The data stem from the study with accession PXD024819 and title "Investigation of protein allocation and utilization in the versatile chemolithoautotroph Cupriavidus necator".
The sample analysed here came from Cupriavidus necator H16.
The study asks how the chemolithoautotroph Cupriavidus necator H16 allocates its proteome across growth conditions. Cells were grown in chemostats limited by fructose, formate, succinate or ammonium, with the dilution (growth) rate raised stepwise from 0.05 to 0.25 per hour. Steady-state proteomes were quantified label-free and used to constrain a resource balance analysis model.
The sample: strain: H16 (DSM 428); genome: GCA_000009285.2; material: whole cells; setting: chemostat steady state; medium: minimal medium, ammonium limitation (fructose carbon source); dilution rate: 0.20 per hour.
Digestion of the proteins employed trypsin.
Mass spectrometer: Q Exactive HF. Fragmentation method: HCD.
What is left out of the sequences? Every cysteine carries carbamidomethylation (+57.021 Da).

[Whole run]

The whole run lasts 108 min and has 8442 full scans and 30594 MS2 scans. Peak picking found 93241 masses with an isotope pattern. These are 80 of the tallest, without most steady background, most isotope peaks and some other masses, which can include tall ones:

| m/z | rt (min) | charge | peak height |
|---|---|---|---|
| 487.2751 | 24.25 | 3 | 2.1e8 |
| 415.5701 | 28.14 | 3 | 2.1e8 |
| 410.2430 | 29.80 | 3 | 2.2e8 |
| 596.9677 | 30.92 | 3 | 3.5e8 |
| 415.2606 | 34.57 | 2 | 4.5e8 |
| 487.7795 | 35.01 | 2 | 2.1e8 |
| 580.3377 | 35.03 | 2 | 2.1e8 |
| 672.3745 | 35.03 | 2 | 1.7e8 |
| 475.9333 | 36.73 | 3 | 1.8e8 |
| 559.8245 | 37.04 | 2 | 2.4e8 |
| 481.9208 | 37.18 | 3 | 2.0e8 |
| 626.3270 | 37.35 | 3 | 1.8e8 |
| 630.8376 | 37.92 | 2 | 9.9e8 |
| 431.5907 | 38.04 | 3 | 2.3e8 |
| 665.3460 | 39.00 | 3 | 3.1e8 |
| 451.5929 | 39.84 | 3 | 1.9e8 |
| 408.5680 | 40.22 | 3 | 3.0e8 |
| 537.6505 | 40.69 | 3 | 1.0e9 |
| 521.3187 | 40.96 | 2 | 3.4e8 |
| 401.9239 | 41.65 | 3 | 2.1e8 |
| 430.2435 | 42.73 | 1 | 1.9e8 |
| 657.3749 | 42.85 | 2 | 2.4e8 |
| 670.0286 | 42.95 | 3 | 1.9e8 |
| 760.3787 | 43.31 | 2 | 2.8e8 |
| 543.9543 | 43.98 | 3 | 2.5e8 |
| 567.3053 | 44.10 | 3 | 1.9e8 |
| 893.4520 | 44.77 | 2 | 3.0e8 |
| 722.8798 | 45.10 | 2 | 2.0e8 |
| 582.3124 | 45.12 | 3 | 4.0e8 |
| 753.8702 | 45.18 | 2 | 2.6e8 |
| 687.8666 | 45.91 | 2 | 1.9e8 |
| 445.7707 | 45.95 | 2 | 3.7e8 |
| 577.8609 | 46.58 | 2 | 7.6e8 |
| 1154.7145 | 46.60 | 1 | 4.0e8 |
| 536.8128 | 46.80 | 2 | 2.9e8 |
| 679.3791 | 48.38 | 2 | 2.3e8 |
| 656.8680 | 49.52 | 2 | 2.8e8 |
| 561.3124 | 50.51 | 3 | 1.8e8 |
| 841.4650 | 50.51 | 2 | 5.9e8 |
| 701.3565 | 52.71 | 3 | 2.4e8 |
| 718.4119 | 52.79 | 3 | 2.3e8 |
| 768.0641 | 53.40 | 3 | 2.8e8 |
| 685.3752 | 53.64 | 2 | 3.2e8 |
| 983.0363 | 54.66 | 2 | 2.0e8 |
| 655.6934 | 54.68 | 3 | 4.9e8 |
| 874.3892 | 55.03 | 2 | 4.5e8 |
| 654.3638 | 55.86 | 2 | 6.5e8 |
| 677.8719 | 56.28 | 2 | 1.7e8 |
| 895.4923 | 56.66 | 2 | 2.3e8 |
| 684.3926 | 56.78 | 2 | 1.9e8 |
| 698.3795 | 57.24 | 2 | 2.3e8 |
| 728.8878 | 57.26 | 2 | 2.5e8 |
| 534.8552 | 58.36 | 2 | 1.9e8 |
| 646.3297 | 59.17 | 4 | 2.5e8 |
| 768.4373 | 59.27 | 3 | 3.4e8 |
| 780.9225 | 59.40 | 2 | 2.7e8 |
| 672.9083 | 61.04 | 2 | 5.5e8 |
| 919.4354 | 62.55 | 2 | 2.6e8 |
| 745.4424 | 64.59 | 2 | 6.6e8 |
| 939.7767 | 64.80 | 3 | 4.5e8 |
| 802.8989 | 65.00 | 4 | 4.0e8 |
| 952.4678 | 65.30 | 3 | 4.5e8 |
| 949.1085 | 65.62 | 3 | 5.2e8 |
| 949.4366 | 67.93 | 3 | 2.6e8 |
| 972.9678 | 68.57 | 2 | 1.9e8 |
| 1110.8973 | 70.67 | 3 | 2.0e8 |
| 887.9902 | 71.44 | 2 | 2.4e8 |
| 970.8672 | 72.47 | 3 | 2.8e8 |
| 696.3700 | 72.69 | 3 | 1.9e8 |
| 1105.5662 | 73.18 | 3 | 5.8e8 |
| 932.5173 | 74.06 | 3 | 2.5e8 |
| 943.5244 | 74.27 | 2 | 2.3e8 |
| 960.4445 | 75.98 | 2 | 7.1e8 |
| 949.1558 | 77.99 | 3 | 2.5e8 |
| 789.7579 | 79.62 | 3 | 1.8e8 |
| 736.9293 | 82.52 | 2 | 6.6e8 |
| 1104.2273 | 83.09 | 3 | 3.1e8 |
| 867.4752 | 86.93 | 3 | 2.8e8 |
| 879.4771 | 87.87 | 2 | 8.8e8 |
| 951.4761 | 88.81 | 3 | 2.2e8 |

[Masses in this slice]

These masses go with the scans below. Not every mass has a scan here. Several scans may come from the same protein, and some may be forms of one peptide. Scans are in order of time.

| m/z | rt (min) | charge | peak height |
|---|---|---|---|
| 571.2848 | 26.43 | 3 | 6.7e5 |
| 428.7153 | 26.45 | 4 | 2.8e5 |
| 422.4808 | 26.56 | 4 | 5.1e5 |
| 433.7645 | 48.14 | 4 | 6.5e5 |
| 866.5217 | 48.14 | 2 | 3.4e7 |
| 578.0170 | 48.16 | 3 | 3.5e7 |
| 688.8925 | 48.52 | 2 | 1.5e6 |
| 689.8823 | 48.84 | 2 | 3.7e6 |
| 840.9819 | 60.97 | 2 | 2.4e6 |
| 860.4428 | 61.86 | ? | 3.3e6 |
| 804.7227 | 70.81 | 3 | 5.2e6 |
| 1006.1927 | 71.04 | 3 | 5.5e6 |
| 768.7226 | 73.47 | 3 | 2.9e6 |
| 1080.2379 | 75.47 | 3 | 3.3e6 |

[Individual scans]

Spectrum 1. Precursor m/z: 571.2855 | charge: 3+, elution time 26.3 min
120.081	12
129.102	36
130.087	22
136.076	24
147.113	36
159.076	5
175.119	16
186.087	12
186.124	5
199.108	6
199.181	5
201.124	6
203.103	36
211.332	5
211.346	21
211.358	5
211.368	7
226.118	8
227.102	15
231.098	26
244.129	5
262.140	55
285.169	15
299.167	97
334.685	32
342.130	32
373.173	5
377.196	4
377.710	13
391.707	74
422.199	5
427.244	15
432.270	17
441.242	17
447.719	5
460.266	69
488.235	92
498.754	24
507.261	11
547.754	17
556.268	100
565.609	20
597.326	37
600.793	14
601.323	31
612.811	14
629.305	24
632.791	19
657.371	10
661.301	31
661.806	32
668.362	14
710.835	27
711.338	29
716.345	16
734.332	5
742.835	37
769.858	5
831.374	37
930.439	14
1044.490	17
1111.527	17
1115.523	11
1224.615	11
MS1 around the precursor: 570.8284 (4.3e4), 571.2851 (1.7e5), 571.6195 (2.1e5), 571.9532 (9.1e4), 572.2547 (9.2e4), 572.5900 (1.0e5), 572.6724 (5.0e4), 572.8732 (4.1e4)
What each peak is: 147.11 is y1, 262.14 is y2, 488.24 is y4, 601.32 is y5, 716.35 is y6, 831.37 is y7, 930.44 is y8, 1044.49 is y9, 1115.52 is y10, 460.27 is b4, 597.33 is b5, 299.17 is b5 2+, 668.36 is b6, 334.69 is b6 2+, 391.71 is b7 2+, 441.24 is b8 2+, 498.75 is b9 2+, 1111.53 is b10, 556.27 is b10 2+, 1224.62 is b11, 612.81 is b11 2+, 129.10 is y1-H2O, 130.09 is y1-NH3, 244.13 is y2-H2O, 373.17 is y3-H2O, 769.86 is y14-NH3 2+, 547.75 is b10-NH3 2+, 432.27 is a4, 565.61 is prec-NH3 3+, 186.09 is int AN, 199.11 is int PE-CO, 227.10 is int PE, 342.13 is int PED, 120.08 is Imm-F
Sequence: RGFVHANVDDLPEDK
Assignment confidence: 99%

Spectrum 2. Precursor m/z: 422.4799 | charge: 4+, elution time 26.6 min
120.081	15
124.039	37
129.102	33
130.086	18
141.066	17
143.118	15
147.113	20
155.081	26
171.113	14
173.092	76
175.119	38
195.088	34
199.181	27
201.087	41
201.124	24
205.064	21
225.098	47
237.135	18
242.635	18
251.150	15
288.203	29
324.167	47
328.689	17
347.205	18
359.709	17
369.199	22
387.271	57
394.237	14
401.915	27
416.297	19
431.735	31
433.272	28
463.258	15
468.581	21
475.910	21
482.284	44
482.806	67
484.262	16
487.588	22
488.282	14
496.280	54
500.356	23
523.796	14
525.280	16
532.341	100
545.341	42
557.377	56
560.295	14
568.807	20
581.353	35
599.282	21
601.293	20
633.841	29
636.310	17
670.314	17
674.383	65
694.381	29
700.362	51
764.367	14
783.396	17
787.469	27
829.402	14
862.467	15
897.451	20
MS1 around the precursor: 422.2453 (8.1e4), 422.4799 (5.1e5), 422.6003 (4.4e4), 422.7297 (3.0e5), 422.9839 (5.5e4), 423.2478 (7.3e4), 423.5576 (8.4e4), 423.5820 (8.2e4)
What each peak is: 147.11 is y1, 416.30 is y3, 545.34 is y4, 674.38 is y5, 787.47 is y6, 394.24 is y6 2+, 694.38 is y11 2+, 463.26 is y11 3+, 496.28 is y12 3+, 201.09 is b2, 636.31 is b11 2+, 129.10 is y1-H2O, 130.09 is y1-NH3, 328.69 is y5-H2O 2+, 525.28 is b5-H2O, 173.09 is a2
Sequence: AEVSREVELEELRK
Assignment confidence: 90%

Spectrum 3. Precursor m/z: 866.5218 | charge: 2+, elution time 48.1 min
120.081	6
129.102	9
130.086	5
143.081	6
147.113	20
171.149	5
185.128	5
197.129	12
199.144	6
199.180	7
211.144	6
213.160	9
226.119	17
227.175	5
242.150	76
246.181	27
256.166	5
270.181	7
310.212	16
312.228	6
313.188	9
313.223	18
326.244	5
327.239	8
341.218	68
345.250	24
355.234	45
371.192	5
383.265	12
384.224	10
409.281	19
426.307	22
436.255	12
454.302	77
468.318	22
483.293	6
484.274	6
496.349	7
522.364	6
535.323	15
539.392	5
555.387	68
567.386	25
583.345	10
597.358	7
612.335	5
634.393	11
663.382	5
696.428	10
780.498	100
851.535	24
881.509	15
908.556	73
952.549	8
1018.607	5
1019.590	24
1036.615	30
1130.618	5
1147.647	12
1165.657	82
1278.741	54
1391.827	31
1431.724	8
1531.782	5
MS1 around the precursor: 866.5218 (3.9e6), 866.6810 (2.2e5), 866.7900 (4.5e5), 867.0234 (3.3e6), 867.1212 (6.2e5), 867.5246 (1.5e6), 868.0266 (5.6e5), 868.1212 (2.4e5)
What each peak is: 147.11 is y1, 246.18 is y2, 345.25 is y3, 555.39 is y5, 780.50 is y7, 851.54 is y8, 908.56 is y9, 1036.62 is y10, 1165.66 is y11, 1278.74 is y12, 1391.83 is y13, 143.08 is b2, 242.15 is b3, 341.22 is b4, 454.30 is b5, 567.39 is b6, 696.43 is b7, 881.51 is b9, 952.55 is b10, 129.10 is y1-H2O, 130.09 is y1-NH3, 327.24 is y3-H2O, 1019.59 is y10-NH3, 1147.65 is y11-H2O, 313.22 is a4, 426.31 is a5, 539.39 is a6, 171.15 is int VV-CO, 199.14 is int VV, 199.18 is int LI-CO, 211.14 is int PI, 213.16 is int VL, 226.12 is int PQ, 227.18 is int LI, 270.18 is int AVV, 310.21 is int PIV, 312.23 is int VVL, 326.24 is int VLI, 371.19 is int IEQ, 383.27 is int AVVL, 409.28 is int PIVV, 436.26 is int PQPI, 484.27 is int LIEQ, 535.32 is int PQPIV, 634.39 is int PQPIVV
Sequence: AAVVLIEQGAPQPIVVK
Assignment confidence: 99%

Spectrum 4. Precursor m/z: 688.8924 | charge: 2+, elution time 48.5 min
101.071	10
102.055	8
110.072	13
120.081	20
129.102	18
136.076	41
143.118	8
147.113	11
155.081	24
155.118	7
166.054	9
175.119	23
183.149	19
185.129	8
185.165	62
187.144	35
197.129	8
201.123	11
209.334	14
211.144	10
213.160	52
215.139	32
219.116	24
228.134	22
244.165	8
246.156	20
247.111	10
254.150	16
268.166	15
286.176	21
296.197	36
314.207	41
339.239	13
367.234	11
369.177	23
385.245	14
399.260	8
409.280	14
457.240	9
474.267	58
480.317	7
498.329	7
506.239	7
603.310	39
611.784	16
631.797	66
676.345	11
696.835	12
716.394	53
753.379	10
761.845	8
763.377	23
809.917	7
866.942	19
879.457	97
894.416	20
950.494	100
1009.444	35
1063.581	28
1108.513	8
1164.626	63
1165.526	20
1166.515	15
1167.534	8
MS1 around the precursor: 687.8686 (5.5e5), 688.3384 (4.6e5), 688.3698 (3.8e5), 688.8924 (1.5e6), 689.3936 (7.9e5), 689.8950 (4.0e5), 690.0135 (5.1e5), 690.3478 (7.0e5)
What each peak is: 175.12 is y1, 474.27 is y4, 603.31 is y5, 716.39 is y6, 879.46 is y7, 950.49 is y8, 1063.58 is y9, 1164.63 is y10, 213.16 is b2, 314.21 is b3, 498.33 is b5, 457.24 is y4-NH3, 296.20 is b3-H2O, 409.28 is b4-H2O, 480.32 is b5-H2O, 185.17 is a2, 185.13 is int LA, 187.14 is int TL-CO, 197.13 is int TL-H2O, 201.12 is int VT, 215.14 is int TL, 268.17 is int TLA-H2O, 286.18 is int TLA, 385.25 is int VTLA, 102.06 is Imm-E, 136.08 is Imm-Y
Sequence: IVTLAYLEPTTR
Assignment confidence: 99%

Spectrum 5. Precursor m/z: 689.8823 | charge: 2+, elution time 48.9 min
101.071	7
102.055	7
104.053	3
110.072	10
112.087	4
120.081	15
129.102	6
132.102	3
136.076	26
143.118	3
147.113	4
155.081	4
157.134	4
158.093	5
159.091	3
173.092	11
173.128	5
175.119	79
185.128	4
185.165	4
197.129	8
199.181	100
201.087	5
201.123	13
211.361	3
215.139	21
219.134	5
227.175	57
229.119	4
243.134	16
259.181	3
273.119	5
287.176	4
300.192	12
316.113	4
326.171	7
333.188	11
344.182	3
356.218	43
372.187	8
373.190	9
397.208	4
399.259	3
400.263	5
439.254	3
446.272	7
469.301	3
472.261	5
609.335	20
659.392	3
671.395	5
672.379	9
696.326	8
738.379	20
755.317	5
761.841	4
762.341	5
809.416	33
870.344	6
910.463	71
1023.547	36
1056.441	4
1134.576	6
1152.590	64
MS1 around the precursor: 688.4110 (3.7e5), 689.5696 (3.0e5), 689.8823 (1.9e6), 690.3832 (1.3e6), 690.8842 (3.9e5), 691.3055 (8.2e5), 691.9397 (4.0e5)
What each peak is: 175.12 is y1, 333.19 is y3, 446.27 is y4, 609.34 is y5, 738.38 is y6, 809.42 is y7, 910.46 is y8, 1023.55 is y9, 1152.59 is y10, 227.18 is b2, 356.22 is b3, 469.30 is b4, 158.09 is y1-NH3, 1134.58 is y10-H2O, 199.18 is a2, 155.08 is int TA-H2O, 173.09 is int TA, 197.13 is int IT-H2O, 201.09 is int AE, 215.14 is int IT, 243.13 is int IE, 326.17 is int EIT-H2O, 344.18 is int EIT, 102.06 is Imm-E, 112.09 is Imm-R-NH3, 136.08 is Imm-Y
Sequence: LIEITAEYLGTR
Assignment confidence: 99%

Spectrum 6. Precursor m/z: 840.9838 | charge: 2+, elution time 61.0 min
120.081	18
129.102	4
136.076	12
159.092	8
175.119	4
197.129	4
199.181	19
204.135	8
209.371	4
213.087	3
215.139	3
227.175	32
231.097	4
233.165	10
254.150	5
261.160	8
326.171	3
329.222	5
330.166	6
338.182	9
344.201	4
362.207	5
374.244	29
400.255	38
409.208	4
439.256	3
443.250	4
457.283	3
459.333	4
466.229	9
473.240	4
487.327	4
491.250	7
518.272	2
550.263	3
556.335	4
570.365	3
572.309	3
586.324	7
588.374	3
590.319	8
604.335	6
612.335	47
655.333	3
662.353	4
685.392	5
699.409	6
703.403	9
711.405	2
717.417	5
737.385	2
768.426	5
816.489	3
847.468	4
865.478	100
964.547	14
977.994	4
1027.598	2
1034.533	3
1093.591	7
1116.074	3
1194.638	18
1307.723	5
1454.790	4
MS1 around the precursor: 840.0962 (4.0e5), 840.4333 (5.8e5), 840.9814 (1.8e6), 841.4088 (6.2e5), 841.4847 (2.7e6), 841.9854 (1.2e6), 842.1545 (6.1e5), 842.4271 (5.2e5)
What each peak is: 204.14 is y2, 400.26 is y4, 612.34 is y6, 711.41 is y7, 768.43 is y8, 865.48 is y9, 964.55 is y10, 1093.59 is y11, 1194.64 is y12, 1307.72 is y13, 1454.79 is y14, 227.18 is b2, 374.24 is b3, 487.33 is b4, 588.37 is b5, 717.42 is b6, 816.49 is b7, 129.10 is y1-H2O, 847.47 is y9-H2O, 570.37 is b5-H2O, 699.41 is b6-H2O, 199.18 is a2, 459.33 is a4, 197.13 is int VP, 213.09 is int PD, 215.14 is int IT, 231.10 is int TE, 233.17 is int IF-CO, 254.15 is int VPG, 261.16 is int IF, 326.17 is int EVP, 330.17 is int TEV, 362.21 is int FIT, 409.21 is int VPDP, 443.25 is int ITEV, 466.23 is int PGVPD, 491.25 is int FITE, 120.08 is Imm-F
Sequence: LIFITEVPGVPDPVGK
Assignment confidence: 99%

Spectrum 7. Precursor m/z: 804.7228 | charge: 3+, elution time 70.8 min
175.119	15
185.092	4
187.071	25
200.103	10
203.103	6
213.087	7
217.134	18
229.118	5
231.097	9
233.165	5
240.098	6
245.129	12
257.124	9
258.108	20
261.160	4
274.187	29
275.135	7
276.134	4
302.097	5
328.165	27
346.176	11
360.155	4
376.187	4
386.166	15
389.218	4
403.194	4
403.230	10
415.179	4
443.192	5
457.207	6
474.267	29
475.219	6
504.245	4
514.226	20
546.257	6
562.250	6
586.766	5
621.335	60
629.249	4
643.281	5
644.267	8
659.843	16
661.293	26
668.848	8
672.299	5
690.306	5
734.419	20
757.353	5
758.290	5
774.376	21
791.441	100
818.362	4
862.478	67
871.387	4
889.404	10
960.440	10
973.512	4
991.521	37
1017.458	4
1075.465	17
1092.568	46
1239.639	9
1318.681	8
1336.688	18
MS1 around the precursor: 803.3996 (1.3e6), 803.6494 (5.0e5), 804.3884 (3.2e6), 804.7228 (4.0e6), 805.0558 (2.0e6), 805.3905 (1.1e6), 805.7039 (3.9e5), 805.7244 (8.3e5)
What each peak is: 175.12 is y1, 274.19 is y2, 403.23 is y3, 474.27 is y4, 621.34 is y5, 734.42 is y6, 791.44 is y7, 862.48 is y8, 991.52 is y9, 1092.57 is y10, 1239.64 is y11, 1336.69 is y12, 668.85 is y12 2+, 187.07 is b2, 258.11 is b3, 386.17 is b4, 514.23 is b5, 661.29 is b6, 774.38 is b7, 889.40 is b8, 960.44 is b9, 1075.47 is b10, 973.51 is y9-H2O, 1318.68 is y12-H2O, 659.84 is y12-H2O 2+, 240.10 is b3-H2O, 643.28 is b6-H2O, 644.27 is b6-NH3, 757.35 is b7-NH3, 871.39 is b8-H2O, 185.09 is int DP-CO, 200.10 is int AQ, 203.10 is int TE-CO, 213.09 is int DP, 217.13 is int PF-CO, 229.12 is int ID, 231.10 is int TE, 233.17 is int FI-CO, 245.13 is int PF, 257.12 is int QQ, 261.16 is int FI, 276.13 is int QF, 302.10 is int DAD, 328.17 is int PFT-H2O, 346.18 is int PFT, 360.16 is int DPF, 376.19 is int FID, 389.22 is int QFI, 415.18 is int IDAD, 475.22 is int PFTE, 504.25 is int QFID, 546.26 is int PFTEA
Sequence: DAAQQFIDADPFTEAGLFAEVR with an M+1 precursor
Assignment confidence: 99%

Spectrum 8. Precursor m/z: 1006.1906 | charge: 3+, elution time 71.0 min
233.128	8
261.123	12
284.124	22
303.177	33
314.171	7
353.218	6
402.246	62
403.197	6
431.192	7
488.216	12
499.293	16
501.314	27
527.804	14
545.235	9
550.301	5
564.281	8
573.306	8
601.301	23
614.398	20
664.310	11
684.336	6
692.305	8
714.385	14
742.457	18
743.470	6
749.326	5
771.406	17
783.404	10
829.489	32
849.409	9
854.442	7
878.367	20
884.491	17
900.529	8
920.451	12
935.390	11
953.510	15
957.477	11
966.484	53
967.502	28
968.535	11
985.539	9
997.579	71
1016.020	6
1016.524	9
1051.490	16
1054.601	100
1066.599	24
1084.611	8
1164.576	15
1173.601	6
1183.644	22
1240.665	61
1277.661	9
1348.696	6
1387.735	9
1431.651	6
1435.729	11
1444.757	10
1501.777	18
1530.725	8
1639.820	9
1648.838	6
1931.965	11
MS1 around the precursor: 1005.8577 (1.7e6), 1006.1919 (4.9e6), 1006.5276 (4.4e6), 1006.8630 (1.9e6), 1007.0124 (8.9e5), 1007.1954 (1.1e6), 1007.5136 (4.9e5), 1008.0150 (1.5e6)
What each peak is: 303.18 is y2, 402.25 is y3, 501.31 is y4, 614.40 is y5, 742.46 is y6, 829.49 is y7, 900.53 is y8, 997.58 is y9, 499.29 is y9 2+, 1054.60 is y10, 527.80 is y10 2+, 1183.64 is y11, 1240.67 is y12, 1387.74 is y13, 1444.76 is y14, 1501.78 is y15, 1648.84 is y16, 1931.97 is y19, 966.48 is y19 2+, 1016.02 is y20 2+, 314.17 is b3, 601.30 is b6, 714.39 is b7, 771.41 is b8, 884.49 is b9, 985.54 is b10, 1084.61 is b11, 957.48 is y19-H2O 2+, 1277.66 is y26-NH3 2+, 1066.60 is b11-H2O, 573.31 is a6, 284.12 is int PAD, 431.19 is int PADF, 488.22 is int PADFG, 545.24 is int PADFGG, 1016.52 is y20 2+ iso1
Sequence: LAEMGVLGLTVPADFGGFGEGPASQLVVQR with an M+1 precursor
Assignment confidence: 99%

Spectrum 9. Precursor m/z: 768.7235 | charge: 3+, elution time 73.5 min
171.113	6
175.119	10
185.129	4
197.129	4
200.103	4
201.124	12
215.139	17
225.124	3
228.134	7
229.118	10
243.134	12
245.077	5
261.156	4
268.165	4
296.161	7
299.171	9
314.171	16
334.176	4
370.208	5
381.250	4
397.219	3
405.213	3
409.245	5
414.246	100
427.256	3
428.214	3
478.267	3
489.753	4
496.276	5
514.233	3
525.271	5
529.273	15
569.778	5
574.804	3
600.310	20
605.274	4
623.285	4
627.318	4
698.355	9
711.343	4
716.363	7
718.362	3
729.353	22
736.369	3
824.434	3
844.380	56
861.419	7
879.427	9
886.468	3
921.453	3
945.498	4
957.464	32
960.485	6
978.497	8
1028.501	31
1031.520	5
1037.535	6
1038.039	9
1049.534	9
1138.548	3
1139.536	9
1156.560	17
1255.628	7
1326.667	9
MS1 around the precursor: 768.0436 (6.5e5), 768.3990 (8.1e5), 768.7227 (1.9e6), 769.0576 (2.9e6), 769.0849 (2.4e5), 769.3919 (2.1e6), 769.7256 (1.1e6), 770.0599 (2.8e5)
What each peak is: 175.12 is y1, 414.25 is y4, 529.27 is y5, 600.31 is y6, 729.35 is y7, 844.38 is y8, 957.46 is y9, 1028.50 is y10, 1156.56 is y11, 1255.63 is y12, 1326.67 is y13, 1031.52 is y20 2+, 243.13 is b2, 314.17 is b3, 427.26 is b4, 716.36 is b7, 879.43 is b8, 978.50 is b9, 1049.53 is b10, 397.22 is y4-NH3, 711.34 is y7-H2O, 1138.55 is y11-H2O, 1139.54 is y11-NH3, 569.78 is y11-H2O 2+, 225.12 is b2-H2O, 296.16 is b3-H2O, 409.25 is b4-H2O, 496.28 is b5-H2O, 627.32 is b6-H2O, 698.36 is b7-H2O, 861.42 is b8-H2O, 960.49 is b9-H2O, 215.14 is a2, 171.11 is int VA, 185.13 is int LA, 200.10 is int QA, 201.12 is int LS, 228.13 is int VQ, 229.12 is int LD, 245.08 is int DE, 299.17 is int AVQ, 334.18 is int AYV, 370.21 is int AVQA, 405.21 is int AYVA, 428.21 is int QALD
Sequence: ELALSMAYVAVQALDEADPAAR
Assignment confidence: 99%

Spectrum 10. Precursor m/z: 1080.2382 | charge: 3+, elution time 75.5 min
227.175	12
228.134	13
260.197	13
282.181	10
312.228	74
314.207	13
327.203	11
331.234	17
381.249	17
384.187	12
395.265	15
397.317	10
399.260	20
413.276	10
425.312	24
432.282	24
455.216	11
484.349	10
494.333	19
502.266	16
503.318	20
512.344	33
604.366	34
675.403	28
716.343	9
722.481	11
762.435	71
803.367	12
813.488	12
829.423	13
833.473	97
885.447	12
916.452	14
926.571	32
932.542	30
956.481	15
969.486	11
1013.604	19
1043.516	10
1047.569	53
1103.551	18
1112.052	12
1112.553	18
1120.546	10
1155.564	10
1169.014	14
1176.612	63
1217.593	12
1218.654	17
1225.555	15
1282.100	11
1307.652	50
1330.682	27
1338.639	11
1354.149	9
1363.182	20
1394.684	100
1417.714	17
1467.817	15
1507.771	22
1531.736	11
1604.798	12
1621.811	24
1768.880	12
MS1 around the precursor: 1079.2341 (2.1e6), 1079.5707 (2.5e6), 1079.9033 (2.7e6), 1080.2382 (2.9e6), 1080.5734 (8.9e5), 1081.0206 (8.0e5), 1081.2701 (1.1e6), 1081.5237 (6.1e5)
What each peak is: 260.20 is y2, 331.23 is y3, 432.28 is y4, 503.32 is y5, 604.37 is y6, 675.40 is y7, 762.44 is y8, 833.47 is y9, 932.54 is y10, 1047.57 is y11, 1176.61 is y12, 1307.65 is y13, 1394.68 is y14, 1507.77 is y15, 1621.81 is y16, 1768.88 is y17, 1112.05 is y22 2+, 1155.56 is y23 2+, 312.23 is b3, 425.31 is b4, 512.34 is b5, 722.48 is b7, 926.57 is b9, 1013.60 is b10, 1467.82 is b15, 314.21 is y3-NH3, 1604.80 is y16-NH3, 494.33 is b5-H2O, 397.32 is a4, 484.35 is a5, 227.18 is int LL, 228.13 is int NL, 384.19 is int PTGQ, 413.28 is int VLLS, 502.27 is int PLGFS, 1112.55 is y22 2+ iso1
Sequence: VVLLSPLGFSPTGQAFNLSMEDVASATATALK with an M+3 precursor
Assignment confidence: 99%

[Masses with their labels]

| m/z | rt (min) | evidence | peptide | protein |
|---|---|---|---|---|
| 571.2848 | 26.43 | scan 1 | RGFVHANVDDLPEDK | argAB |
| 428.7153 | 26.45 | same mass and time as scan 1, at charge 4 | RGFVHANVDDLPEDK | argAB |
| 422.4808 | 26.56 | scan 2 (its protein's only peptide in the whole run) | AEVSREVELEELRK | tatB (rests on one peptide) |
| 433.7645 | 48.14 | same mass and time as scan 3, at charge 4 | AAVVLIEQGAPQPIVVK | DUF1488 domain-containing protein (Q0KBX0) |
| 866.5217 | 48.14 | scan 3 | AAVVLIEQGAPQPIVVK | DUF1488 domain-containing protein (Q0KBX0) |
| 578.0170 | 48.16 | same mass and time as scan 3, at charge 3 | AAVVLIEQGAPQPIVVK | DUF1488 domain-containing protein (Q0KBX0) |
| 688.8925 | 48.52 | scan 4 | IVTLAYLEPTTR | Acyl-CoA dehydrogenase (A0AAE5ZHE8) |
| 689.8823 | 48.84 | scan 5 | LIEITAEYLGTR | Acyl-CoA dehydrogenase (A0AAE5ZHE8) |
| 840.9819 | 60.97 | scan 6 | LIFITEVPGVPDPVGK | argAB |
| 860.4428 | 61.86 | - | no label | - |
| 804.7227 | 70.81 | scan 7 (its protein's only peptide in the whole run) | DAAQQFIDADPFTEAGLFAEVR with an M+1 precursor | YciI family protein (Q0K0V2) (rests on one peptide) |
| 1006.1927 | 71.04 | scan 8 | LAEMGVLGLTVPADFGGFGEGPASQLVVQR with an M+1 precursor | Acyl-CoA dehydrogenase (A0AAE5ZHE8) |
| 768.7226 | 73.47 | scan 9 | ELALSMAYVAVQALDEADPAAR | Acyl-CoA dehydrogenase (A0AAE5ZHE8) |
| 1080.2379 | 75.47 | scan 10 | VVLLSPLGFSPTGQAFNLSMEDVASATATALK with an M+3 precursor | argAB |

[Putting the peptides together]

- Scans 1, 6 and 10: 3 peptides of Amino-acid acetyltransferase (argAB, Q0K982). These scans cover residues 220-251, 255-270 and 457-471 of its 488 residues.
- Scans 4, 5, 8 and 9: 4 peptides of Acyl-CoA dehydrogenase (E6A55_22560, A0AAE5ZHE8). These scans cover residues 47-76, 120-131, 251-262 and 287-308 of its 375 residues.